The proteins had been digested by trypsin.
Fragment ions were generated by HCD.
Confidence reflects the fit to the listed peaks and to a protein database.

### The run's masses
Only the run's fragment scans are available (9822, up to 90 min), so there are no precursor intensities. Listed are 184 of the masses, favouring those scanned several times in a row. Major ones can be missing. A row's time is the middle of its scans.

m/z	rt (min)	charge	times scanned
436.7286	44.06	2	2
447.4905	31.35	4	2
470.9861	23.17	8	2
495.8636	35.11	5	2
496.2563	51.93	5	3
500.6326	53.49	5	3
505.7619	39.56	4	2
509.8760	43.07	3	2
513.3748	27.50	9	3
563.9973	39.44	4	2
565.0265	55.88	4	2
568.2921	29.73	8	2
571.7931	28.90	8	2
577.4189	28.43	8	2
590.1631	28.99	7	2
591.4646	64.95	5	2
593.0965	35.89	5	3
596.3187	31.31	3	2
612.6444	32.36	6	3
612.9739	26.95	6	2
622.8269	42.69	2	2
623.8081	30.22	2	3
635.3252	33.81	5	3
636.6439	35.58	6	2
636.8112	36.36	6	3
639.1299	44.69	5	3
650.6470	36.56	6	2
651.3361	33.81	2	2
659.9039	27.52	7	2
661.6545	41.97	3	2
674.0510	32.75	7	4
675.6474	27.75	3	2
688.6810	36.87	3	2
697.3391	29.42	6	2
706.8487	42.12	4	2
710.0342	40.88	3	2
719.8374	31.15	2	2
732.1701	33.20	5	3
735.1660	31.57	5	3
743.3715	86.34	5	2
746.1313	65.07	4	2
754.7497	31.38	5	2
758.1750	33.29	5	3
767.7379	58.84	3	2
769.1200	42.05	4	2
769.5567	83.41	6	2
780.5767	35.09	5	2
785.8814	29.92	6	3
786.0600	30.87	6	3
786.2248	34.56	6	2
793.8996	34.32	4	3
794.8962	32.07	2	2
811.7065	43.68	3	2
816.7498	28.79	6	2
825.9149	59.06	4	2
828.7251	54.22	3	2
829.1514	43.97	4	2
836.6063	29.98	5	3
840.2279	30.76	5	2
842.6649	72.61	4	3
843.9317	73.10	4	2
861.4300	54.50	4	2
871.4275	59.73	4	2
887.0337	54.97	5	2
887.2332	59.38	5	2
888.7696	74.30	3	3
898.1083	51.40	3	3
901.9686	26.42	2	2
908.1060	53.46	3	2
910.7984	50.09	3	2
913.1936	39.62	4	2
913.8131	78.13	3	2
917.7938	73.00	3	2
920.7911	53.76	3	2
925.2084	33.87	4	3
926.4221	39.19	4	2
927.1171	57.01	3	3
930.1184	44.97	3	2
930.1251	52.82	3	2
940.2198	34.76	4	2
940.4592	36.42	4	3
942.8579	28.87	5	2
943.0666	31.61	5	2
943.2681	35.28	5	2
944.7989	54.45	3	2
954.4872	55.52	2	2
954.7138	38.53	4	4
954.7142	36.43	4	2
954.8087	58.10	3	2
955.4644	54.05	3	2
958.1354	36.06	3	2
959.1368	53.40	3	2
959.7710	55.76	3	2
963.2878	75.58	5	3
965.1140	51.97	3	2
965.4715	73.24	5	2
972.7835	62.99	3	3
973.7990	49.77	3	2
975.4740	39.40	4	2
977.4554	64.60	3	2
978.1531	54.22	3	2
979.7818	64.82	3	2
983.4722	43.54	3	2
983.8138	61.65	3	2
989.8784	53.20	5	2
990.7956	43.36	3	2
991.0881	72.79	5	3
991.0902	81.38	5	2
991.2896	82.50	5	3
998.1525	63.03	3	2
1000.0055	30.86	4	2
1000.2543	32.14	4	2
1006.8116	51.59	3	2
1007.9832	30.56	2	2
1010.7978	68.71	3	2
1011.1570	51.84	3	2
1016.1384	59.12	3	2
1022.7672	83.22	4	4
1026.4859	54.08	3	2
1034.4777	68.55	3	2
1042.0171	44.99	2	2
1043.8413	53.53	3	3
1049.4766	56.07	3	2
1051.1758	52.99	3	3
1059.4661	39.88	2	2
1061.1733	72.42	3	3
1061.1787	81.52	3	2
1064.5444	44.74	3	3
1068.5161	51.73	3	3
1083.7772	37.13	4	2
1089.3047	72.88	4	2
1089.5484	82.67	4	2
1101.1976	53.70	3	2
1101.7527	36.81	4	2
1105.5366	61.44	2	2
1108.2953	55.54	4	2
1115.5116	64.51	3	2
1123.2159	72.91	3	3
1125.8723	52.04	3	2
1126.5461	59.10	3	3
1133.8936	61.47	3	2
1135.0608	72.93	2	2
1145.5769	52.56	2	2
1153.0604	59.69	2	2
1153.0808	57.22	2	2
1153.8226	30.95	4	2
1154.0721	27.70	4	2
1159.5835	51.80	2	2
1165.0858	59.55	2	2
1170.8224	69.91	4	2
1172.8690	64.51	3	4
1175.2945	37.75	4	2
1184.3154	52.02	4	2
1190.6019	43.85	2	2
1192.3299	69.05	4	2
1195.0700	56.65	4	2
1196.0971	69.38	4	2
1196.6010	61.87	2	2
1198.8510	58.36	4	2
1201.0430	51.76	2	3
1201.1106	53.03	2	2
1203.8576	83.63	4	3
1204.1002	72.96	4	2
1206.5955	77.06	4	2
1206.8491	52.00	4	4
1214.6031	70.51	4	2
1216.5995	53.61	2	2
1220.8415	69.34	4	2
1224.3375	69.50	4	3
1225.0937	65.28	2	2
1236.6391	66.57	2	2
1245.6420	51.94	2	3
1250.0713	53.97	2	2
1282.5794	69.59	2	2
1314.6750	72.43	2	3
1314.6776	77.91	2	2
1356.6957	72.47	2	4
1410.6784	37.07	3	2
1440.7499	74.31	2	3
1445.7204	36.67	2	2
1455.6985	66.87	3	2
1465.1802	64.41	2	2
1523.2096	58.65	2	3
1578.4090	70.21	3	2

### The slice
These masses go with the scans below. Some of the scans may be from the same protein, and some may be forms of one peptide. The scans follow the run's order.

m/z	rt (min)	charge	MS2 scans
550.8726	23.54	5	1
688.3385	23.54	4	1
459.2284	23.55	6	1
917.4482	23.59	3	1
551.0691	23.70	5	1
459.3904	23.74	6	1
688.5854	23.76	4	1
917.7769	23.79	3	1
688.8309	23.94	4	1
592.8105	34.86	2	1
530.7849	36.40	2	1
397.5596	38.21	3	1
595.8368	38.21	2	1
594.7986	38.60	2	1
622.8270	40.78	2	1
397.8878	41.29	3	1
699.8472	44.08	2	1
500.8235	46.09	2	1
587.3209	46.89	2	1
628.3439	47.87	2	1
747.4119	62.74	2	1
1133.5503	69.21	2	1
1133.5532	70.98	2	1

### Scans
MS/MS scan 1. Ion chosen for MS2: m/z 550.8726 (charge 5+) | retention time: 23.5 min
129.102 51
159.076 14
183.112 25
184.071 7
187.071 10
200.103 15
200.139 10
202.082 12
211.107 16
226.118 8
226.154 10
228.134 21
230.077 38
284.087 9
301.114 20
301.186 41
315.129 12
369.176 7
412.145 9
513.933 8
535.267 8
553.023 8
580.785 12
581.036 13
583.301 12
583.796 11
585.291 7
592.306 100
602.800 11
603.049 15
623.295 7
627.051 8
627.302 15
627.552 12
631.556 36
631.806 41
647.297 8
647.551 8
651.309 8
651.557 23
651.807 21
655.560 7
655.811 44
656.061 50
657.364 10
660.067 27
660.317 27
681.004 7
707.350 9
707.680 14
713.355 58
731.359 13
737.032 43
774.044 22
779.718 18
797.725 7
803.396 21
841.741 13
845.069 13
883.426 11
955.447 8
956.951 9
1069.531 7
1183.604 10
Call: LNDAQAPKEEDNNKPGKEDNNKPGK
Conf.: 99%
Assignments:
m/z 129.10: y1-H2O
m/z 200.14: a2
m/z 211.11: b2-NH3
m/z 228.13: b2
m/z 301.11: int NDA
m/z 301.19: y3
m/z 315.13: int DAQ
m/z 513.93: y14 3+
m/z 535.27: y10-NH3 2+
m/z 583.30: y11-H2O 2+
m/z 583.80: y11-NH3 2+
m/z 592.31: y11 2+
m/z 657.36: y6
m/z 660.32: b18 3+
m/z 681.00: y18 3+
m/z 713.36: y19 3+
m/z 737.03: y20 3+
m/z 779.72: y21 3+
m/z 803.40: y22 3+
m/z 841.74: y23 3+
m/z 883.43: y8-H2O
m/z 956.95: y17 2+
m/z 1069.53: y19 2+
m/z 1183.60: y11

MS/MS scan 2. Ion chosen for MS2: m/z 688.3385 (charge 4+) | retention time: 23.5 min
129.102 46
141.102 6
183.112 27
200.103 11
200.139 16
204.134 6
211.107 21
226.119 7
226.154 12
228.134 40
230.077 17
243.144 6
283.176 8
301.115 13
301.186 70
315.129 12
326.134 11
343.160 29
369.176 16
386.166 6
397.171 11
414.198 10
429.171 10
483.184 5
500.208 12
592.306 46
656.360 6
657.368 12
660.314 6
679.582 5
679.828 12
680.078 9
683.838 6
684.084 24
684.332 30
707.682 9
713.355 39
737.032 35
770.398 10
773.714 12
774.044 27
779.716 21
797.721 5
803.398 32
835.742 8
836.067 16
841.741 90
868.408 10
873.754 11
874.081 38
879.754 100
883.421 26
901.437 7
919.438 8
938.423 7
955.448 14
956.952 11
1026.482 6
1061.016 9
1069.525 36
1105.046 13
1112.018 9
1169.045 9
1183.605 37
The same neutral mass as scan 1, in a different charge state and at about the same time. Shared peaks include that scan's y11 2+, y17 2+, y19 2+, y19 3+, y20 3+, y21 3+, y22 3+ and y23 3+.
Call: LNDAQAPKEEDNNKPGKEDNNKPGK
Conf.: 99%
Assignments:
m/z 129.10: y1-H2O
m/z 200.10: int AQ
m/z 200.14: a2
m/z 204.13: y2
m/z 211.11: b2-NH3
m/z 226.15: int PK
m/z 228.13: b2
m/z 230.08: int ND
m/z 243.14: int NK
m/z 283.18: y3-H2O
m/z 301.12: int NDA
m/z 301.19: y3
m/z 315.13: int DAQ
m/z 326.13: b3-NH3
m/z 343.16: b3
m/z 386.17: int DAQA
m/z 397.17: b4-NH3
m/z 414.20: b4
m/z 429.17: int NDAQ
m/z 592.31: y11 2+
m/z 656.36: y12 2+
m/z 657.37: y6
m/z 660.31: b18 3+
m/z 683.84: p-H2O 4+
m/z 684.08: p-NH3 4+
m/z 684.33: p-NH3 4+ 13C
m/z 713.36: y19 3+
m/z 737.03: y20 3+
m/z 770.40: y14 2+
m/z 779.72: y21 3+
m/z 803.40: y22 3+
m/z 841.74: y23 3+
m/z 879.75: y24 3+
m/z 883.42: y8-H2O
m/z 901.44: y8
m/z 956.95: y17 2+
m/z 1061.02: y19-NH3 2+
m/z 1069.53: y19 2+
m/z 1105.05: y20 2+
m/z 1183.61: y11

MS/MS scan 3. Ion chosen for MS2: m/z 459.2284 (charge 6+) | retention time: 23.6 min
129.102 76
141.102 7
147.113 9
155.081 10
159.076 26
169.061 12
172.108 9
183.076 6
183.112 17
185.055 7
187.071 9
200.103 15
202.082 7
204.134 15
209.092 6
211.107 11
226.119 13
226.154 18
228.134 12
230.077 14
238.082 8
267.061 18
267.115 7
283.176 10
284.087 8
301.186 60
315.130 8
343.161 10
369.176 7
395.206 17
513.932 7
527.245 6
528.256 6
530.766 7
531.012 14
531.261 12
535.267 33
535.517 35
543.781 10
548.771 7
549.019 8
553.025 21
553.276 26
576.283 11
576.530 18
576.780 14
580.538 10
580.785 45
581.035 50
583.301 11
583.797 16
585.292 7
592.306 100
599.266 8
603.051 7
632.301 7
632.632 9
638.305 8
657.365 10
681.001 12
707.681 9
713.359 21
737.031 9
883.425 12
Same neutral mass as scan 1, at another charge and at about the same time. The peaks in common include that scan's b2, y3, y6, y11 2+, y14 3+, y18 3+, y19 3+ and y20 3+.
Call: LNDAQAPKEEDNNKPGKEDNNKPGK
Conf.: 99%
Assignments:
m/z 129.10: y1-H2O
m/z 147.11: y1
m/z 204.13: y2
m/z 211.11: b2-NH3
m/z 228.13: b2
m/z 283.18: y3-H2O
m/z 301.19: y3
m/z 315.13: int DAQ
m/z 343.16: b3
m/z 395.21: y11 3+
m/z 513.93: y14 3+
m/z 527.25: int PGKED
m/z 535.27: y10-NH3 2+
m/z 543.78: y10 2+
m/z 548.77: b10 2+
m/z 583.30: y11-H2O 2+
m/z 583.80: y11-NH3 2+
m/z 592.31: y11 2+
m/z 599.27: int PKEED
m/z 638.31: y17 3+
m/z 657.37: y6
m/z 681.00: y18 3+
m/z 713.36: y19 3+
m/z 737.03: y20 3+
m/z 883.43: y8-H2O

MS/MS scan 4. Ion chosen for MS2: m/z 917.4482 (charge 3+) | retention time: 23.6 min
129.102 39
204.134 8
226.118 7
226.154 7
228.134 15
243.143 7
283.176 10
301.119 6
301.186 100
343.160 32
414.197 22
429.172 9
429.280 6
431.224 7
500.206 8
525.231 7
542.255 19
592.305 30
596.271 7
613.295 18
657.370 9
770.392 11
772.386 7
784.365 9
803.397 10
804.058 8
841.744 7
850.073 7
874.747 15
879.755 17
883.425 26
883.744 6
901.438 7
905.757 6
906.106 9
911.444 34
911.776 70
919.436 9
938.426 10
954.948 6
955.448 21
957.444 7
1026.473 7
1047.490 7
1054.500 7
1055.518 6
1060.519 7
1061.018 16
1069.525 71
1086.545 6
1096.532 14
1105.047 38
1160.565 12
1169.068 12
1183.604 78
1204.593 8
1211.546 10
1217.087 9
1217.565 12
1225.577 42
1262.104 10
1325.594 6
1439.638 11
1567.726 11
Same neutral mass as scan 2, in a different charge state and at about the same time. The peaks in common include scan 2's y11, y11 2+, y14 2+, y19 2+, y20 2+, y22 3+, y23 3+ and y24 3+.
Call: LNDAQAPKEEDNNKPGKEDNNKPGK
Conf.: 99%
Assignments:
m/z 129.10: y1-H2O
m/z 204.13: y2
m/z 226.15: int PK
m/z 228.13: b2
m/z 243.14: int NK
m/z 283.18: y3-H2O
m/z 301.19: y3
m/z 343.16: b3
m/z 414.20: b4
m/z 429.17: int NDAQ
m/z 429.28: y4
m/z 525.23: b5-NH3
m/z 542.26: b5
m/z 592.31: y11 2+
m/z 596.27: b6-NH3
m/z 613.30: b6
m/z 657.37: y6
m/z 770.39: y14 2+
m/z 772.39: y7
m/z 784.37: b14 2+
m/z 803.40: y22 3+
m/z 841.74: y23 3+
m/z 879.76: y24 3+
m/z 883.43: y8-H2O
m/z 901.44: y8
m/z 911.44: p-H2O 3+
m/z 911.78: p-NH3 3+
m/z 1047.49: b19 2+
m/z 1060.52: y19-H2O 2+
m/z 1061.02: y19-NH3 2+
m/z 1069.53: y19 2+
m/z 1086.55: y10
m/z 1096.53: b10
m/z 1105.05: y20 2+
m/z 1160.57: y21-NH3 2+
m/z 1169.07: y21 2+
m/z 1183.60: y11
m/z 1204.59: y22 2+
m/z 1211.55: b11
m/z 1225.58: b22 2+
m/z 1262.10: y23 2+
m/z 1325.59: b12
m/z 1439.64: b13
m/z 1567.73: b14

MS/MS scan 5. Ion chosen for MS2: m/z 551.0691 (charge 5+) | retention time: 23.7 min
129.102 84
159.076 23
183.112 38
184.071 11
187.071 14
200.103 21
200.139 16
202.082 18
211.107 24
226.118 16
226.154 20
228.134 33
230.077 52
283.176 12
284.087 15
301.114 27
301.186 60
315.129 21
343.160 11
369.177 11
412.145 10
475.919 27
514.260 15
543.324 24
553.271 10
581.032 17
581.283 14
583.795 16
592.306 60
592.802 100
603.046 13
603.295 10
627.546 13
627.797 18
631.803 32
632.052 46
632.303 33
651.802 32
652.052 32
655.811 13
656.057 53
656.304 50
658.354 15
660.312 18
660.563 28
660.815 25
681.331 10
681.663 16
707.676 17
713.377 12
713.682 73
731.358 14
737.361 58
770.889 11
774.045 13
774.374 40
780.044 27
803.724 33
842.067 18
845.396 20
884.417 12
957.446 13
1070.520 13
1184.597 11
Compared with scan 3, this peptide measures about 0.98 Da heavier. The peaks in common include that scan's b2, b3 and y3. Shifted by that mass, divided by the ion's charge: scan 3's y6 to 658.35, y11 2+ to 592.80, y14 3+ to 514.26, y18 3+ to 681.33, y19 3+ to 713.68.
Call: LNDAQAPKEEDNNKPGKEDN[+0.9840]NKPGK
Conf.: 90%
Also possible: LNDAQAPKEEDNNKPGKEDNN[+0.9840]KPGK 5%
The fragments leave the site open.
Assignments under the best match:
m/z 129.10: y1-H2O
m/z 200.14: a2
m/z 211.11: b2-NH3
m/z 228.13: b2
m/z 283.18: y3-H2O
m/z 301.11: int NDA
m/z 301.19: y3
m/z 315.13: int DAQ
m/z 343.16: b3
m/z 514.26: y14 3+
m/z 543.32: y5
m/z 583.80: y11-H2O 2+
m/z 592.80: y11 2+
m/z 658.35: y6
m/z 681.33: y18 3+
m/z 681.66: y18 3+ 13C
m/z 713.68: y19 3+
m/z 737.36: y20 3+
m/z 770.89: y14 2+
m/z 780.04: y21 3+
m/z 803.72: y22 3+
m/z 842.07: y23 3+
m/z 884.42: y8-H2O
m/z 957.45: y17 2+
m/z 1184.60: y11

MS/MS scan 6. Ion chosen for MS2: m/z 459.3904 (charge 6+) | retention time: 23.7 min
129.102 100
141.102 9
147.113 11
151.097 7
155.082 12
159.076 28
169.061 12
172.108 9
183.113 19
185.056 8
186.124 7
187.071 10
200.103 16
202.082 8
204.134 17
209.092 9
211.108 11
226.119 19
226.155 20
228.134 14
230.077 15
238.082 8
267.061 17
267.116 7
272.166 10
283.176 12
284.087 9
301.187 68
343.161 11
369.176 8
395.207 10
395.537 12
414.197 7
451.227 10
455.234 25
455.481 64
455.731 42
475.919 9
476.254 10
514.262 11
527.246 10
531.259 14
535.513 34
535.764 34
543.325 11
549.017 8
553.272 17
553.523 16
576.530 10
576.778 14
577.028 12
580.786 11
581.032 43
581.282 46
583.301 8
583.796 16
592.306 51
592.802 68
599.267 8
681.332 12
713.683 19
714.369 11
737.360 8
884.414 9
Call: LNDAQAPKEEDNNKPGKEDN[+0.9840]NKPGK
Conf.: 45%
Also possible: LNDAQAPKEEDNN[+0.9840]KPGKEDNNKPGK 20%; LNDAQAPKEEDN[+0.9840]NKPGKEDNNKPGK 15%; LNDAQ[+0.9840]APKEEDNNKPGKEDNNKPGK 10%
The fragments leave the site open.
Assignments under the best match:
m/z 129.10: y1-H2O
m/z 147.11: y1
m/z 151.10: y3 2+
m/z 186.12: y2-H2O
m/z 204.13: y2
m/z 211.11: b2-NH3
m/z 228.13: b2
m/z 272.17: y5 2+
m/z 283.18: y3-H2O
m/z 301.19: y3
m/z 343.16: b3
m/z 395.54: y11 3+
m/z 414.20: b4
m/z 514.26: y14 3+
m/z 527.25: int PGKED
m/z 535.76: y10-NH3 2+
m/z 543.33: y5
m/z 583.80: y11-H2O 2+
m/z 592.80: y11 2+
m/z 599.27: int PKEED
m/z 681.33: y18 3+
m/z 713.68: y19 3+
m/z 737.36: y20 3+
m/z 884.41: y8-H2O

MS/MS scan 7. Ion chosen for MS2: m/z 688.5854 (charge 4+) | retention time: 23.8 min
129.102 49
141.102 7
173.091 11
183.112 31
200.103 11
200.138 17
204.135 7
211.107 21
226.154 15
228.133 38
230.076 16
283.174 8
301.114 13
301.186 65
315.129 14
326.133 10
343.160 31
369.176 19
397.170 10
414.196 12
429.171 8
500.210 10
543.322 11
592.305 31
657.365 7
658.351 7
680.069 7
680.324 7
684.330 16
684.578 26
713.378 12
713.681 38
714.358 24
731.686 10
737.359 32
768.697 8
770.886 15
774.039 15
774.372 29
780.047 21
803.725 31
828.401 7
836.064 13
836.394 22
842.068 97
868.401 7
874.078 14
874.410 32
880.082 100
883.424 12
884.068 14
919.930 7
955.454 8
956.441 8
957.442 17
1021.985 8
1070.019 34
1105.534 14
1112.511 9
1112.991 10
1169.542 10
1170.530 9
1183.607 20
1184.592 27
Same neutral mass as scan 5, in a different charge state and at about the same time. A modification may sit on another residue here, which would move the fragments between the two sites. Shared peaks include scan 5's y5, y14 2+, y17 2+, y19 3+, y20 3+, y21 3+, y22 3+ and y23 3+.
Call: LNDAQAPKEEDN[+0.9840]NKPGKEDNNKPGK
Conf.: 80%
Also possible: LNDAQAPKEEDNN[+0.9840]KPGKEDNNKPGK 20%
The fragments leave the site open.
Assignments under the best match:
m/z 129.10: y1-H2O
m/z 200.10: int AQ
m/z 200.14: a2
m/z 204.14: y2
m/z 211.11: b2-NH3
m/z 226.15: int PK
m/z 228.13: b2
m/z 230.08: int ND
m/z 283.17: y3-H2O
m/z 301.11: int NDA
m/z 301.19: y3
m/z 315.13: int DAQ
m/z 326.13: b3-NH3
m/z 343.16: b3
m/z 397.17: b4-NH3
m/z 414.20: b4
m/z 429.17: int NDAQ
m/z 543.32: y5
m/z 592.31: y11 2+
m/z 657.37: y6
m/z 684.33: p-NH3 4+
m/z 684.58: p-NH3 4+ 13C
m/z 713.38: y13 2+
m/z 713.68: y19 3+
m/z 737.36: y20 3+
m/z 770.89: y14 2+
m/z 780.05: y21 3+
m/z 803.73: y22 3+
m/z 828.40: y15 2+
m/z 842.07: y23 3+
m/z 880.08: y24 3+
m/z 883.42: y8-H2O
m/z 957.44: y17 2+
m/z 1070.02: y19 2+
m/z 1105.53: y20 2+
m/z 1183.61: y11

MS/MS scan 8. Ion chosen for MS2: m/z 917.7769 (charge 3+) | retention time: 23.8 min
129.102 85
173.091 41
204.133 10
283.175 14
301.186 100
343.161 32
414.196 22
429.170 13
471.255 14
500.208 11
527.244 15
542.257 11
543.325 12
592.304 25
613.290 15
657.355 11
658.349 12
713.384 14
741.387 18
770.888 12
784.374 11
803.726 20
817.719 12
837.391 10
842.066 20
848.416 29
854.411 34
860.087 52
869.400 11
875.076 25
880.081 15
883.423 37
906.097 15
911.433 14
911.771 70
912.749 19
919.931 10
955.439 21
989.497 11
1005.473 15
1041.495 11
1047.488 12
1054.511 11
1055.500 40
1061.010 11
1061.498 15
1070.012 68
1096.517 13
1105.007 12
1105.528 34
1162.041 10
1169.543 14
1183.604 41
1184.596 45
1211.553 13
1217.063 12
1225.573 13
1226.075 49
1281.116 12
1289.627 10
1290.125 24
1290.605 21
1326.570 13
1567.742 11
Same neutral mass as scan 5, in a different charge state and at about the same time. A modification may sit on another residue here, which would move the fragments between the two sites. Shared peaks include that scan's b3, y3, y5, y14 2+, y22 3+ and y23 3+.
Call: LNDAQAPKEEDN[+0.9840]NKPGKEDNNKPGK
Conf.: 65%
Also possible: LNDAQAPKEEDNNKPGKEDN[+0.9840]NKPGK 25%; LNDAQAPKEEDNN[+0.9840]KPGKEDNNKPGK 5%
The fragments leave the site open.
Assignments under the best match:
m/z 129.10: y1-H2O
m/z 204.13: y2
m/z 283.18: y3-H2O
m/z 301.19: y3
m/z 343.16: b3
m/z 414.20: b4
m/z 429.17: int NDAQ
m/z 527.24: int PGKED
m/z 542.26: b5
m/z 543.33: y5
m/z 592.30: y11 2+
m/z 613.29: b6
m/z 657.36: y6
m/z 713.38: y13 2+
m/z 770.89: y14 2+
m/z 803.73: y22 3+
m/z 842.07: y23 3+
m/z 880.08: y24 3+
m/z 883.42: y8-H2O
m/z 911.77: p-H2O 3+
m/z 1061.01: y19-H2O 2+
m/z 1061.50: y19-NH3 2+
m/z 1070.01: y19 2+
m/z 1096.52: b10
m/z 1105.01: b20 2+
m/z 1105.53: y20 2+
m/z 1162.04: b21 2+
m/z 1183.60: y11
m/z 1211.55: b11
m/z 1217.06: b22-H2O 2+
m/z 1226.08: b22 2+
m/z 1326.57: b12

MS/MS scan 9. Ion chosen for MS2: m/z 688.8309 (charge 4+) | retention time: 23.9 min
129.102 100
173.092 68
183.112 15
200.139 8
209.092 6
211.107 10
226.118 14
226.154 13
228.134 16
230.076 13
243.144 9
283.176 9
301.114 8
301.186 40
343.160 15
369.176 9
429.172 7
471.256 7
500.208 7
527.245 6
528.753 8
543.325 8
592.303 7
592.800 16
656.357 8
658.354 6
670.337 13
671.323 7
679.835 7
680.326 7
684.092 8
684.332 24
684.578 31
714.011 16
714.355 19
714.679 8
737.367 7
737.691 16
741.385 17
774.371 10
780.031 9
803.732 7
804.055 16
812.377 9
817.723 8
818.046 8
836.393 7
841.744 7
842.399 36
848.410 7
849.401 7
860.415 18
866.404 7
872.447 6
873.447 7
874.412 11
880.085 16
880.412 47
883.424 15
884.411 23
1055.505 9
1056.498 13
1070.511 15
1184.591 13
Relative to scan 5, the neutral mass is about 0.99 Da heavier. Shared peaks include that scan's b2, b3, y3, y5, y6, y11 and y11 2+. Shifted by that mass, divided by the ion's charge: scan 5's y19 3+ to 714.01, y20 3+ to 737.69, y22 3+ to 804.06, y23 3+ to 842.40.
Call: LNDAQAPKEEDNN[+0.9840]KPGKEDN[+0.9840]NKPGK
Conf.: 55%
Also possible: LNDAQAPKEEDN[+0.9840]NKPGKEDN[+0.9840]NKPGK 20%
The fragments leave the site open.
Assignments under the best match:
m/z 129.10: y1-H2O
m/z 200.14: a2
m/z 211.11: b2-NH3
m/z 226.15: int PK
m/z 228.13: b2
m/z 230.08: int ND
m/z 243.14: int NK
m/z 283.18: y3-H2O
m/z 301.11: int NDA
m/z 301.19: y3
m/z 343.16: b3
m/z 429.17: int NDAQ
m/z 527.25: int PGKED
m/z 543.33: y5
m/z 592.80: y11 2+
m/z 658.35: y6
m/z 684.33: p-H2O 4+
m/z 684.58: p-NH3 4+
m/z 714.01: y19 3+
m/z 714.36: y13 2+
m/z 737.69: y20 3+
m/z 804.06: y22 3+
m/z 818.05: b22 3+
m/z 842.40: y23 3+
m/z 880.41: y24 3+
m/z 884.41: y8-H2O
m/z 1070.51: y19 2+
m/z 1184.59: y11

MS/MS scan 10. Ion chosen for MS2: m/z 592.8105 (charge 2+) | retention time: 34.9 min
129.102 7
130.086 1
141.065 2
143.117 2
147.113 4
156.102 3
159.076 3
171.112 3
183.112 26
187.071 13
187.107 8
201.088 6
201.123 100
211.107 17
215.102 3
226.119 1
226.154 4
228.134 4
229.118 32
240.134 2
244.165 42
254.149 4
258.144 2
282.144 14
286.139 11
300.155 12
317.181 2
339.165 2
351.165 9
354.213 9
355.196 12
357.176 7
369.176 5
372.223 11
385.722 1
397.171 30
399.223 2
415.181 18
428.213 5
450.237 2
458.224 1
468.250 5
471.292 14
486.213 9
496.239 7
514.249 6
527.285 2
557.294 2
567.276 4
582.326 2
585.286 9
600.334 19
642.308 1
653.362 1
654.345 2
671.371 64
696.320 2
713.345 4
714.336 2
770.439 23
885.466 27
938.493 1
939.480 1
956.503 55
Call: EVADVAEVQPK
Conf.: 99%
Assignments:
m/z 129.10: y1-H2O
m/z 130.09: y1-NH3
m/z 143.12: int VA-CO
m/z 147.11: y1
m/z 159.08: int AD-CO
m/z 171.11: int VA
m/z 187.07: int AD
m/z 187.11: int DV-CO
m/z 201.09: int AE
m/z 201.12: a2
m/z 211.11: b2-H2O
m/z 215.10: int DV
m/z 226.12: int QP
m/z 226.15: y2-H2O
m/z 228.13: int VQ
m/z 229.12: b2
m/z 244.17: y2
m/z 282.14: b3-H2O
m/z 286.14: int VAD
m/z 300.16: b3
m/z 339.17: int EVQ-H2O
m/z 354.21: y3-H2O
m/z 355.20: y3-NH3
m/z 357.18: int EVQ
m/z 372.22: y3
m/z 385.72: y7 2+
m/z 397.17: b4-H2O
m/z 399.22: int VAEV
m/z 415.18: b4
m/z 428.21: int AEVQ
m/z 471.29: y4
m/z 496.24: b5-H2O
m/z 514.25: b5
m/z 557.29: a6
m/z 567.28: b6-H2O
m/z 582.33: y5-H2O
m/z 585.29: b6
m/z 600.33: y5
m/z 653.36: y6-H2O
m/z 654.35: y6-NH3
m/z 671.37: y6
m/z 696.32: b7-H2O
m/z 714.34: b7
m/z 770.44: y7
m/z 885.47: y8
m/z 938.49: y9-H2O
m/z 939.48: y9-NH3
m/z 956.50: y9

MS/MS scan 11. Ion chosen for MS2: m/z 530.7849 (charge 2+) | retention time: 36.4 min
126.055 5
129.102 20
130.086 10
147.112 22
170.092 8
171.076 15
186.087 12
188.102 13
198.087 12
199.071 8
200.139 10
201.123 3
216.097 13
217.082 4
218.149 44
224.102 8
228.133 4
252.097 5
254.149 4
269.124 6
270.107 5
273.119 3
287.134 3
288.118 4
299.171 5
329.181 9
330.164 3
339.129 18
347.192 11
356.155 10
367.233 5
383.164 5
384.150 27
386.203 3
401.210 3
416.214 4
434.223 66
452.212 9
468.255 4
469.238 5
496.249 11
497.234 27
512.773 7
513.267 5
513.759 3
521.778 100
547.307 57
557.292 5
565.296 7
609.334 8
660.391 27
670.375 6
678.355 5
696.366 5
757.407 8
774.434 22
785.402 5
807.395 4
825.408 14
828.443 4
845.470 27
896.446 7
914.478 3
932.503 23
Call: QSANLLSEAK
Conf.: 99%
Assignments:
m/z 129.10: y1-H2O
m/z 130.09: y1-NH3
m/z 147.11: y1
m/z 186.09: int AN
m/z 188.10: a2
m/z 198.09: b2-H2O
m/z 199.07: b2-NH3
m/z 200.14: y2-H2O
m/z 201.12: y2-NH3
m/z 216.10: b2
m/z 217.08: int SE
m/z 218.15: y2
m/z 228.13: int NL
m/z 269.12: b3-H2O
m/z 270.11: b3-NH3
m/z 273.12: int SAN
m/z 287.13: b3
m/z 288.12: int SEA
m/z 299.17: int ANL
m/z 329.18: y3-H2O
m/z 330.16: y3-NH3
m/z 347.19: y3
m/z 383.16: b4-H2O
m/z 384.15: b4-NH3
m/z 386.20: int SANL
m/z 416.21: y4-H2O
m/z 434.22: y4
m/z 496.25: b5-H2O
m/z 497.23: b5-NH3
m/z 521.78: p-H2O 2+
m/z 547.31: y5
m/z 609.33: b6-H2O
m/z 660.39: y6
m/z 696.37: b7-H2O
m/z 757.41: y7-NH3
m/z 774.43: y7
m/z 825.41: b8-H2O
m/z 828.44: y8-NH3
m/z 845.47: y8
m/z 896.45: b9-H2O
m/z 932.50: y9

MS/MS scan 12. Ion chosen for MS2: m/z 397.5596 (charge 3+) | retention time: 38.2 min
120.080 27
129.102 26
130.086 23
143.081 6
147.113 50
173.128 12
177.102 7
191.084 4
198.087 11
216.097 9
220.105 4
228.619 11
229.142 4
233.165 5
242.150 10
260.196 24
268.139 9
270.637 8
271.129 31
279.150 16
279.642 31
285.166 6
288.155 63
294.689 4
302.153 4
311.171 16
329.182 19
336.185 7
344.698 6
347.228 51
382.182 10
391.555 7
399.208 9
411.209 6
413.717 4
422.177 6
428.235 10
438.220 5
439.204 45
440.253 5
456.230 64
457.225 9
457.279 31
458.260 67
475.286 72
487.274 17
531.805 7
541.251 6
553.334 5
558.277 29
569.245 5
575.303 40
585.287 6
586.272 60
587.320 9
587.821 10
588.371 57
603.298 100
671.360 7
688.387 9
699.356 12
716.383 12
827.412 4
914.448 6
Call: QRNGFIQSLK
Conf.: 99%
Assignments:
m/z 120.08: immonium F
m/z 129.10: y1-H2O
m/z 130.09: y1-NH3
m/z 147.11: y1
m/z 198.09: int QS-H2O
m/z 216.10: int QS
m/z 220.11: b4-NH3 2+
m/z 228.62: b4 2+
m/z 229.14: y4-H2O 2+
m/z 242.15: int IQ
m/z 260.20: y2
m/z 268.14: b2-NH3
m/z 285.17: b2
m/z 294.69: y5 2+
m/z 302.15: b5 2+
m/z 311.17: int IQS-H2O
m/z 329.18: int IQS
m/z 347.23: y3
m/z 382.18: b3-NH3
m/z 391.56: p-H2O 3+
m/z 399.21: b3
m/z 413.72: b7-H2O 2+
m/z 428.24: a4
m/z 438.22: b4-H2O
m/z 439.20: b4-NH3
m/z 456.23: b4
m/z 457.28: y4-H2O
m/z 458.26: y4-NH3
m/z 475.29: y4
m/z 531.81: y9 2+
m/z 575.30: a5
m/z 585.29: b5-H2O
m/z 586.27: b5-NH3
m/z 588.37: y5
m/z 603.30: b5
m/z 688.39: a6
m/z 699.36: b6-NH3
m/z 716.38: b6
m/z 827.41: b7-NH3
m/z 914.45: b8-NH3

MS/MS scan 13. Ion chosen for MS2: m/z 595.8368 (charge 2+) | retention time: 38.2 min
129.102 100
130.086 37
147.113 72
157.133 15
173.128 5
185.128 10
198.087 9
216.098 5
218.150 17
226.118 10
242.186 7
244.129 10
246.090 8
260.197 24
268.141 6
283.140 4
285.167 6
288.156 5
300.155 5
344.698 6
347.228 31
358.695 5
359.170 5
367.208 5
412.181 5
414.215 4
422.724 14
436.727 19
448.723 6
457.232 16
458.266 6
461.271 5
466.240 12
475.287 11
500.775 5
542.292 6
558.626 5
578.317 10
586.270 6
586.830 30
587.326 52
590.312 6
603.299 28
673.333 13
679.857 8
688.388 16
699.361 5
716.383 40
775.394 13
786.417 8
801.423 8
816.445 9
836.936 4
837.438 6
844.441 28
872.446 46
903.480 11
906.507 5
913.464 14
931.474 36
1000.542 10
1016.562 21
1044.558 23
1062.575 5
Same neutral mass as scan 12, at another charge and at about the same time. Shared peaks include scan 12's b2, b5, b6, y1, y2, y3 and y4.
Call: QRNGFIQSLK
Conf.: 99%
Assignments:
m/z 129.10: y1-H2O
m/z 130.09: y1-NH3
m/z 147.11: y1
m/z 198.09: int QS-H2O
m/z 216.10: int QS
m/z 242.19: y2-H2O
m/z 260.20: y2
m/z 268.14: b2-NH3
m/z 285.17: b2
m/z 347.23: y3
m/z 358.70: b6 2+
m/z 414.22: b7-NH3 2+
m/z 422.72: b7 2+
m/z 457.23: b8-H2O 2+
m/z 466.24: b8 2+
m/z 475.29: y4
m/z 586.27: b5-NH3
m/z 586.83: p-H2O 2+
m/z 587.33: p-NH3 2+
m/z 603.30: b5
m/z 688.39: a6
m/z 699.36: b6-NH3
m/z 716.38: b6
m/z 816.45: a7
m/z 844.44: b7
m/z 903.48: a8
m/z 906.51: y8
m/z 913.46: b8-H2O
m/z 931.47: b8
m/z 1016.56: a9
m/z 1044.56: b9

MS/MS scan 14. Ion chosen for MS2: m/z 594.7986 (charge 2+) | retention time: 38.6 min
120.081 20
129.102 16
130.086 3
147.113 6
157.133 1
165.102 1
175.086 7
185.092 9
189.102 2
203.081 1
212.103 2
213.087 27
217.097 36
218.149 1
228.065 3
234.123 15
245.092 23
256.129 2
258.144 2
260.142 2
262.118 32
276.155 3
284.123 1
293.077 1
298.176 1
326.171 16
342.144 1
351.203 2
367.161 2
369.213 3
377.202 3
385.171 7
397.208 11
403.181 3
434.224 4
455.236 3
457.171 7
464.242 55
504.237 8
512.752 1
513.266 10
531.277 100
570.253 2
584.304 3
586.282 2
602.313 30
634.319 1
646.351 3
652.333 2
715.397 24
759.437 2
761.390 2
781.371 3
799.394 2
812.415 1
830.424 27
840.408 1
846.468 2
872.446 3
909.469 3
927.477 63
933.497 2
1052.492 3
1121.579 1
Call: FNPDLAPGTEK
Conf.: 99%
Assignments:
m/z 120.08: immonium F
m/z 129.10: y1-H2O
m/z 130.09: y1-NH3
m/z 147.11: y1
m/z 185.09: int PD-CO
m/z 212.10: int NP
m/z 213.09: int PD
m/z 234.12: a2
m/z 245.09: b2-NH3
m/z 256.13: int PGT
m/z 258.14: y2-H2O
m/z 262.12: b2
m/z 276.16: y2
m/z 326.17: int PDL
m/z 342.14: b3-NH3
m/z 377.20: y3
m/z 385.17: int PGTE
m/z 397.21: int PDLA
m/z 434.22: y4
m/z 455.24: y9-H2O 2+
m/z 457.17: b4-NH3
m/z 464.24: y9 2+
m/z 512.75: y10-NH3 2+
m/z 513.27: y5-H2O
m/z 531.28: y5
m/z 570.25: b5-NH3
m/z 584.30: y6-H2O
m/z 586.28: p-NH3 2+
m/z 602.31: y6
m/z 715.40: y7
m/z 812.42: y8-H2O
m/z 830.42: y8
m/z 909.47: y9-H2O
m/z 927.48: y9

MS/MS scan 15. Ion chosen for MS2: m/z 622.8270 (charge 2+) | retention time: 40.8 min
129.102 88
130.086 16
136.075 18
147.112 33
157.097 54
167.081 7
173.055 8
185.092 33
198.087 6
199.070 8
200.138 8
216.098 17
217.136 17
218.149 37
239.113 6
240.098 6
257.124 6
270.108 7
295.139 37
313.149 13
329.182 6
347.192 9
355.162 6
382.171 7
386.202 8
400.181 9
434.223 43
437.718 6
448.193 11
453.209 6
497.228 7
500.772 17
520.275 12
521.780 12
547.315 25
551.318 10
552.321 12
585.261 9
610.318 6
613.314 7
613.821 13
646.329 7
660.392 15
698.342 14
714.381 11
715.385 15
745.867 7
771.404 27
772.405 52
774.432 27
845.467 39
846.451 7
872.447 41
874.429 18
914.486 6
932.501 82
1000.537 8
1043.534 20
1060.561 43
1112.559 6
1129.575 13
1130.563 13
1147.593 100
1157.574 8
Relative to scan 11, the neutral mass is about 184.08 Da heavier. The peaks in common include scan 11's y1, y2, y3, y4, y6, y7, y8 and y9. Shifted by that mass: scan 11's b2 to 400.18 (b4 here).
Call: PSQSANLLSEAK
Conf.: 99%
Assignments:
m/z 129.10: y1-H2O
m/z 130.09: y1-NH3
m/z 147.11: y1
m/z 157.10: a2
m/z 167.08: b2-H2O
m/z 185.09: b2
m/z 198.09: int SQ-H2O
m/z 200.14: y2-H2O
m/z 216.10: int SQ
m/z 218.15: y2
m/z 295.14: b3-H2O
m/z 313.15: b3
m/z 329.18: y3-H2O
m/z 347.19: y3
m/z 382.17: b4-H2O
m/z 386.20: int SANL
m/z 400.18: b4
m/z 434.22: y4
m/z 453.21: b5-H2O
m/z 521.78: y10-H2O 2+
m/z 585.26: b6
m/z 613.82: p-H2O 2+
m/z 660.39: y6
m/z 698.34: b7
m/z 774.43: y7
m/z 845.47: y8
m/z 914.49: y9-H2O
m/z 932.50: y9
m/z 1043.53: y10-NH3
m/z 1060.56: y10
m/z 1129.58: y11-H2O
m/z 1130.56: y11-NH3
m/z 1147.59: y11

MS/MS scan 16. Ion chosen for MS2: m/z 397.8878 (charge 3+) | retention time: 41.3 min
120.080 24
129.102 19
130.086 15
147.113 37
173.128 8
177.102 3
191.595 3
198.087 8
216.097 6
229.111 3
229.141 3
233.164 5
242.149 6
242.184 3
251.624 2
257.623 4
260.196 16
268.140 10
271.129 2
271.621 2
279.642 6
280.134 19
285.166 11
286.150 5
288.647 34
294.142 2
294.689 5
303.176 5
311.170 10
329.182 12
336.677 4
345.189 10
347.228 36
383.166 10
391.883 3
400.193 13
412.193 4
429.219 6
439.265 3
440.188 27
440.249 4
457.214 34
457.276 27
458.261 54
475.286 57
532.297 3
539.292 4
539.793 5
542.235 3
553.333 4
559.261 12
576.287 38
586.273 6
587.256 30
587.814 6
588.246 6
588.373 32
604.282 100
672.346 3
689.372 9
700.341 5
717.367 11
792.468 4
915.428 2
Against scan 13, the neutral mass is about 0.98 Da heavier. Shared peaks include that scan's b2, y1, y2, y3 and y4. Shifted by that mass: that scan's b5 to 604.28, b6 to 717.37.
Call: QRN[+0.9840]GFIQSLK
Conf.: 99%
Assignments:
m/z 120.08: immonium F
m/z 129.10: y1-H2O
m/z 130.09: y1-NH3
m/z 147.11: y1
m/z 191.60: b3-H2O 2+
m/z 198.09: int QS-H2O
m/z 216.10: int QS
m/z 229.11: b4 2+
m/z 229.14: y4-H2O 2+
m/z 242.15: int IQ
m/z 242.18: y2-H2O
m/z 260.20: y2
m/z 268.14: b2-NH3
m/z 285.17: b2
m/z 294.69: y5 2+
m/z 311.17: int IQS-H2O
m/z 329.18: int IQS
m/z 347.23: y3
m/z 383.17: b3-NH3
m/z 391.88: p-H2O 3+
m/z 400.19: b3
m/z 429.22: a4
m/z 440.19: b4-NH3
m/z 457.21: b4
m/z 457.28: y4-H2O
m/z 458.26: y4-NH3
m/z 475.29: y4
m/z 532.30: y9 2+
m/z 576.29: a5
m/z 586.27: b5-H2O
m/z 587.26: b5-NH3
m/z 588.37: y5
m/z 604.28: b5
m/z 689.37: a6
m/z 700.34: b6-NH3
m/z 717.37: b6
m/z 915.43: b8-NH3

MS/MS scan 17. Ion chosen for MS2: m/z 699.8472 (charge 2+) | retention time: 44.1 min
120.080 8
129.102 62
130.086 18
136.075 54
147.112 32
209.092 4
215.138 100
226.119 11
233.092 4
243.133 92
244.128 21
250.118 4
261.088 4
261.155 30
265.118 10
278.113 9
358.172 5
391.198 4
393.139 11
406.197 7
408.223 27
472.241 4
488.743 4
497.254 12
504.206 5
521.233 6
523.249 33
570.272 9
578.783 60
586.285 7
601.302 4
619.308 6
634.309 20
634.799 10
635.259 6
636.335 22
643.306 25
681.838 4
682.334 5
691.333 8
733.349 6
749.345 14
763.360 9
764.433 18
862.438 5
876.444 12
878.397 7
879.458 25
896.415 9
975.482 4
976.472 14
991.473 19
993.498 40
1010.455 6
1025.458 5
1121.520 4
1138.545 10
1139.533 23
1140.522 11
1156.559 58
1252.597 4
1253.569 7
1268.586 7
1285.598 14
Call: LEYNDKIDFNK
Conf.: 99%
Assignments:
m/z 120.08: immonium F
m/z 129.10: y1-H2O
m/z 130.09: y1-NH3
m/z 136.08: immonium Y
m/z 147.11: y1
m/z 215.14: a2
m/z 243.13: b2
m/z 244.13: y2-NH3
m/z 250.12: int YN-CO
m/z 261.16: y2
m/z 278.11: int YN
m/z 358.17: int NDK
m/z 391.20: y3-NH3
m/z 393.14: int YND
m/z 406.20: b3
m/z 408.22: y3
m/z 472.24: int DKID
m/z 488.74: y8-NH3 2+
m/z 497.25: y8 2+
m/z 521.23: int YNDK
m/z 523.25: y4
m/z 570.27: y9-NH3 2+
m/z 578.78: y9 2+
m/z 619.31: y5-NH3
m/z 634.80: y10-NH3 2+
m/z 635.26: b5
m/z 636.34: y5
m/z 643.31: y10 2+
m/z 691.33: p-NH3 2+
m/z 763.36: b6
m/z 764.43: y6
m/z 862.44: y7-NH3
m/z 876.44: b7
m/z 879.46: y7
m/z 975.48: y8-H2O
m/z 976.47: y8-NH3
m/z 991.47: b8
m/z 993.50: y8
m/z 1121.52: b9-NH3
m/z 1138.55: b9
m/z 1139.53: y9-NH3
m/z 1156.56: y9
m/z 1252.60: b10
m/z 1268.59: y10-NH3
m/z 1285.60: y10

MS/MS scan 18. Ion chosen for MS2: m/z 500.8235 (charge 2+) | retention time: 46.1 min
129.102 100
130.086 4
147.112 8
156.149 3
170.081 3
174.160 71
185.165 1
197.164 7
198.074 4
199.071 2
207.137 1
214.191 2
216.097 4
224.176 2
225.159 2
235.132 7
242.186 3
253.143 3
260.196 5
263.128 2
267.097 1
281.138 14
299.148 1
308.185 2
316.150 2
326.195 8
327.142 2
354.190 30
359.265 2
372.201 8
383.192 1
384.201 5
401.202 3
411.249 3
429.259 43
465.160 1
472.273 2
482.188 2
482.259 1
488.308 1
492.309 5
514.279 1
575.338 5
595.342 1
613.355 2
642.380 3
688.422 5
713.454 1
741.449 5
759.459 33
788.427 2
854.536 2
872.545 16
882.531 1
Call: KIALSEVLK
Conf.: 99%
Assignments:
m/z 129.10: y1-H2O
m/z 130.09: y1-NH3
m/z 147.11: y1
m/z 214.19: a2
m/z 224.18: b2-H2O
m/z 225.16: b2-NH3
m/z 242.19: b2
m/z 260.20: y2
m/z 316.15: int SEV
m/z 359.27: y3
m/z 401.20: int ALSE
m/z 488.31: y4
m/z 492.31: p-NH3 2+
m/z 575.34: y5
m/z 642.38: b6
m/z 688.42: y6
m/z 713.45: a7
m/z 741.45: b7
m/z 759.46: y7
m/z 854.54: b8
m/z 872.55: y8

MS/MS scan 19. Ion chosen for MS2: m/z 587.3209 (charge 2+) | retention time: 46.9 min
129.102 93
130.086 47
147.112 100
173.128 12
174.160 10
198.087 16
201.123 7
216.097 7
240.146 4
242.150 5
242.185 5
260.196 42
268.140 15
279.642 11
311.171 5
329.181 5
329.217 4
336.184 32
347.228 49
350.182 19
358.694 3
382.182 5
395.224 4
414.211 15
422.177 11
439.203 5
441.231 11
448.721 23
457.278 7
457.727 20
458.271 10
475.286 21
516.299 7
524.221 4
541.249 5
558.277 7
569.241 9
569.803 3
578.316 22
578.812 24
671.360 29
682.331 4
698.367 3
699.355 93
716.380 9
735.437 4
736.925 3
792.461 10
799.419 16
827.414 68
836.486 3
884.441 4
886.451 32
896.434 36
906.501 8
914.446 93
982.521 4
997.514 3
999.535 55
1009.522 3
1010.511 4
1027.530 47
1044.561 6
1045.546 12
Against scan 12, the neutral mass is about 17.03 Da lighter. Recurring here: that scan's y1, y2, y3 and y4. Moved by the same mass: scan 12's b2 to 268.14, b3 to 382.18, b4 to 439.20, b6 to 699.36.
Call: [-17.0265]-QRNGFIQSLK
Conf.: 99%
Assignments:
m/z 129.10: y1-H2O
m/z 130.09: y1-NH3
m/z 147.11: y1
m/z 173.13: int SL-CO
m/z 198.09: int QS-H2O
m/z 201.12: int SL
m/z 216.10: int QS
m/z 240.15: a2
m/z 242.15: int IQ
m/z 242.19: y2-H2O
m/z 260.20: y2
m/z 268.14: b2
m/z 311.17: int IQS-H2O
m/z 329.18: int IQS
m/z 329.22: y3-H2O
m/z 347.23: y3
m/z 350.18: b6 2+
m/z 382.18: b3
m/z 414.21: b7 2+
m/z 422.18: b4-NH3
m/z 439.20: b4
m/z 448.72: b8-H2O 2+
m/z 457.28: y4-H2O
m/z 457.73: b8 2+
m/z 475.29: y4
m/z 569.24: b5-NH3
m/z 578.32: p-H2O 2+
m/z 578.81: p-NH3 2+
m/z 671.36: a6
m/z 682.33: b6-NH3
m/z 699.36: b6
m/z 735.44: y6
m/z 792.46: y7
m/z 799.42: a7
m/z 827.41: b7
m/z 886.45: a8
m/z 896.43: b8-H2O
m/z 906.50: y8
m/z 914.45: b8
m/z 999.54: a9
m/z 1009.52: b9-H2O
m/z 1010.51: b9-NH3
m/z 1027.53: b9

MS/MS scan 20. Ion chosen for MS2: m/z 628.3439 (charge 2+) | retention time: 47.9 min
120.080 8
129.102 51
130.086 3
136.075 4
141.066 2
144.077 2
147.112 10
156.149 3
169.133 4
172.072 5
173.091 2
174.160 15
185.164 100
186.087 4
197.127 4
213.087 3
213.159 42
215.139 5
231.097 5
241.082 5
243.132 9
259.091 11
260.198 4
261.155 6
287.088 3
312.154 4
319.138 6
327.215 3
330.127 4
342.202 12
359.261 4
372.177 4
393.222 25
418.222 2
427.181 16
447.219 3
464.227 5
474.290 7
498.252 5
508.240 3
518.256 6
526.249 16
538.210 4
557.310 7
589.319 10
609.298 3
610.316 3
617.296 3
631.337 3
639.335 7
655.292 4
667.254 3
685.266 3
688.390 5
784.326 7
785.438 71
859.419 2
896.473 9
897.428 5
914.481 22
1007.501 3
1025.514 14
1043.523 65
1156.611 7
Call: VIEEPVDDVIK
Conf.: 99%
Assignments:
m/z 129.10: y1-H2O
m/z 130.09: y1-NH3
m/z 147.11: y1
m/z 169.13: int PV-CO
m/z 185.16: a2
m/z 197.13: int PV
m/z 213.16: b2
m/z 215.14: int IE-CO
m/z 231.10: int EE-CO
m/z 241.08: int EE-H2O
m/z 243.13: int IE
m/z 259.09: int EE
m/z 260.20: y2
m/z 312.15: int PVD
m/z 330.13: int VDD
m/z 342.20: b3
m/z 359.26: y3
m/z 372.18: int IEE
m/z 393.22: y7 2+
m/z 427.18: int PVDD
m/z 474.29: y4
m/z 526.25: int PVDDV
m/z 589.32: y5
m/z 639.34: int PVDDVI
m/z 688.39: y6
m/z 785.44: y7
m/z 896.47: y8-H2O
m/z 897.43: b8
m/z 914.48: y8
m/z 1025.51: y9-H2O
m/z 1043.52: y9
m/z 1156.61: y10

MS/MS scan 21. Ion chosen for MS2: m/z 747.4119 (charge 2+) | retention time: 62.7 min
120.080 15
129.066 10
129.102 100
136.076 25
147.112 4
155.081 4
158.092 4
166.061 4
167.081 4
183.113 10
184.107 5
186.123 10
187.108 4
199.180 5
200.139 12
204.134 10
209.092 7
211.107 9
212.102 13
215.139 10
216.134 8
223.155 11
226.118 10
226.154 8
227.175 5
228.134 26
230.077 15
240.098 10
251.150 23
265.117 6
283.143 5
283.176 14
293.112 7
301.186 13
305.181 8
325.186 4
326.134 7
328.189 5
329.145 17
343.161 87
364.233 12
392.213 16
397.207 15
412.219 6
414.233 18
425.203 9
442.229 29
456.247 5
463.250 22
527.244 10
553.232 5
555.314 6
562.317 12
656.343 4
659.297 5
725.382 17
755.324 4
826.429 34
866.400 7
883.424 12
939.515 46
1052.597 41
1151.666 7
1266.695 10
Call: LNDVILTYVASTGK
Conf.: 99%
Assignments:
m/z 129.10: y1-H2O
m/z 136.08: immonium Y
m/z 147.11: y1
m/z 186.12: y2-H2O
m/z 187.11: y2-NH3
m/z 199.18: int IL-CO
m/z 200.14: a2
m/z 204.13: y2
m/z 211.11: b2-NH3
m/z 215.14: int LT
m/z 227.18: int IL
m/z 228.13: b2
m/z 230.08: int ND
m/z 265.12: int TY
m/z 305.18: y3
m/z 326.13: b3-NH3
m/z 328.19: int DVI
m/z 329.15: int NDV
m/z 343.16: b3
m/z 392.21: y4
m/z 414.23: a4
m/z 425.20: b4-NH3
m/z 442.23: b4
m/z 463.25: y5
m/z 555.31: b5
m/z 562.32: y6
m/z 725.38: y7
m/z 826.43: y8
m/z 939.52: y9
m/z 1052.60: y10
m/z 1151.67: y11
m/z 1266.70: y12

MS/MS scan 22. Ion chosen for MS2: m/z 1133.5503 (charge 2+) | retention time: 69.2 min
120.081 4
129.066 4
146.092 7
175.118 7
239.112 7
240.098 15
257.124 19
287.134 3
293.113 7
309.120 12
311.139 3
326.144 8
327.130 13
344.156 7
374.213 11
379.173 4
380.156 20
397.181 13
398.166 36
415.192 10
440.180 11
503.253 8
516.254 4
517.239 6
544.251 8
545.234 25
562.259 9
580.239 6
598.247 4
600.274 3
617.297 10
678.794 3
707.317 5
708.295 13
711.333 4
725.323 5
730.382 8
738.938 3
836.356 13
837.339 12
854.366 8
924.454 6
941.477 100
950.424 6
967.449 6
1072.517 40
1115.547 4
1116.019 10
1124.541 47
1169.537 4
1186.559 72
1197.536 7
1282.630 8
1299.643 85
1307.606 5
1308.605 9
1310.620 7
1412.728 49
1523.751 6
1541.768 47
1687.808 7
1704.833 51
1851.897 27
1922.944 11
Call: QQSAFYEILNMPNLNEAQR
Conf.: 99%
Assignments:
m/z 120.08: immonium F
m/z 175.12: y1
m/z 239.11: b2-H2O
m/z 240.10: b2-NH3
m/z 257.12: b2
m/z 287.13: int QSA
m/z 293.11: int YE
m/z 311.14: int FY
m/z 326.14: b3-H2O
m/z 327.13: b3-NH3
m/z 344.16: b3
m/z 374.21: y3
m/z 397.18: b4-H2O
m/z 398.17: b4-NH3
m/z 415.19: b4
m/z 440.18: int FYE
m/z 503.25: y4
m/z 544.25: b5-H2O
m/z 545.23: b5-NH3
m/z 562.26: b5
m/z 600.27: y5-NH3
m/z 617.30: y5
m/z 707.32: b6-H2O
m/z 708.30: b6-NH3
m/z 725.32: b6
m/z 730.38: y6
m/z 836.36: b7-H2O
m/z 837.34: b7-NH3
m/z 854.37: b7
m/z 924.45: y8-NH3
m/z 941.48: y8
m/z 950.42: b8-NH3
m/z 967.45: b8
m/z 1072.52: y9
m/z 1124.54: p-H2O 2+
m/z 1169.54: y10-NH3
m/z 1186.56: y10
m/z 1299.64: y11
m/z 1307.61: b11-H2O
m/z 1412.73: y12
m/z 1523.75: y13-H2O
m/z 1541.77: y13
m/z 1687.81: y14-NH3
m/z 1704.83: y14
m/z 1851.90: y15
m/z 1922.94: y16

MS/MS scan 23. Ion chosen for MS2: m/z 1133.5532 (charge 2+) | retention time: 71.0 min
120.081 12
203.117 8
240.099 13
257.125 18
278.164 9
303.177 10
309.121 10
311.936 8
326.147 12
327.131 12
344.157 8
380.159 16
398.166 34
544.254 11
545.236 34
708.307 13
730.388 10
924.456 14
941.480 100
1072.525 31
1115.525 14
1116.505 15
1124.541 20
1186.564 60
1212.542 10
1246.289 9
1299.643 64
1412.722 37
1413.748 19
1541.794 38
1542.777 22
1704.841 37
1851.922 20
Same precursor as scan 22, but 2 min later. The peaks in common include that scan's y8, y9, y10, y11, y12, y13, y14 and y15.
Call: QQSAFYEILNMPNLNEAQR
Conf.: 99%
Assignments:
m/z 120.08: immonium F
m/z 240.10: b2-NH3
m/z 257.13: b2
m/z 303.18: y2
m/z 326.15: b3-H2O
m/z 327.13: b3-NH3
m/z 344.16: b3
m/z 398.17: b4-NH3
m/z 544.25: b5-H2O
m/z 545.24: b5-NH3
m/z 708.31: b6-NH3
m/z 730.39: y6
m/z 924.46: y8-NH3
m/z 941.48: y8
m/z 1072.53: y9
m/z 1124.54: p-H2O 2+
m/z 1186.56: y10
m/z 1299.64: y11
m/z 1412.72: y12
m/z 1541.79: y13
m/z 1704.84: y14
m/z 1851.92: y15

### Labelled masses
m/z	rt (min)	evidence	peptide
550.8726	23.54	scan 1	LNDAQAPKEEDNNKPGKEDNNKPGK
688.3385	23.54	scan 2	LNDAQAPKEEDNNKPGKEDNNKPGK
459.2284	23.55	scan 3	LNDAQAPKEEDNNKPGKEDNNKPGK
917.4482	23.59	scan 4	LNDAQAPKEEDNNKPGKEDNNKPGK
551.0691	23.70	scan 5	LNDAQAPKEEDNNKPGKEDN[+0.9840]NKPGK (site uncertain)
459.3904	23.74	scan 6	LNDAQAPKEEDNNKPGKEDN[+0.9840]NKPGK (site uncertain)
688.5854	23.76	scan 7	LNDAQAPKEEDN[+0.9840]NKPGKEDNNKPGK (site uncertain)
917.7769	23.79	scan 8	LNDAQAPKEEDN[+0.9840]NKPGKEDNNKPGK (site uncertain)
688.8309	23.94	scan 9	LNDAQAPKEEDNN[+0.9840]KPGKEDN[+0.9840]NKPGK (uncertain)
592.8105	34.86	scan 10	EVADVAEVQPK
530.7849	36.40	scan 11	QSANLLSEAK
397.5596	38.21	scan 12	QRNGFIQSLK
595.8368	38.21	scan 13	QRNGFIQSLK
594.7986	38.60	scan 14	FNPDLAPGTEK
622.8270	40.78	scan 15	PSQSANLLSEAK
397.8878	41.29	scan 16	QRN[+0.9840]GFIQSLK
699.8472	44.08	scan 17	LEYNDKIDFNK
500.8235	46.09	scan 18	KIALSEVLK
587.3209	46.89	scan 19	[-17.0265]-QRNGFIQSLK
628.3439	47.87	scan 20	VIEEPVDDVIK
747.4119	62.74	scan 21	LNDVILTYVASTGK
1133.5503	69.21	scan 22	QQSAFYEILNMPNLNEAQR
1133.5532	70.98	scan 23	QQSAFYEILNMPNLNEAQR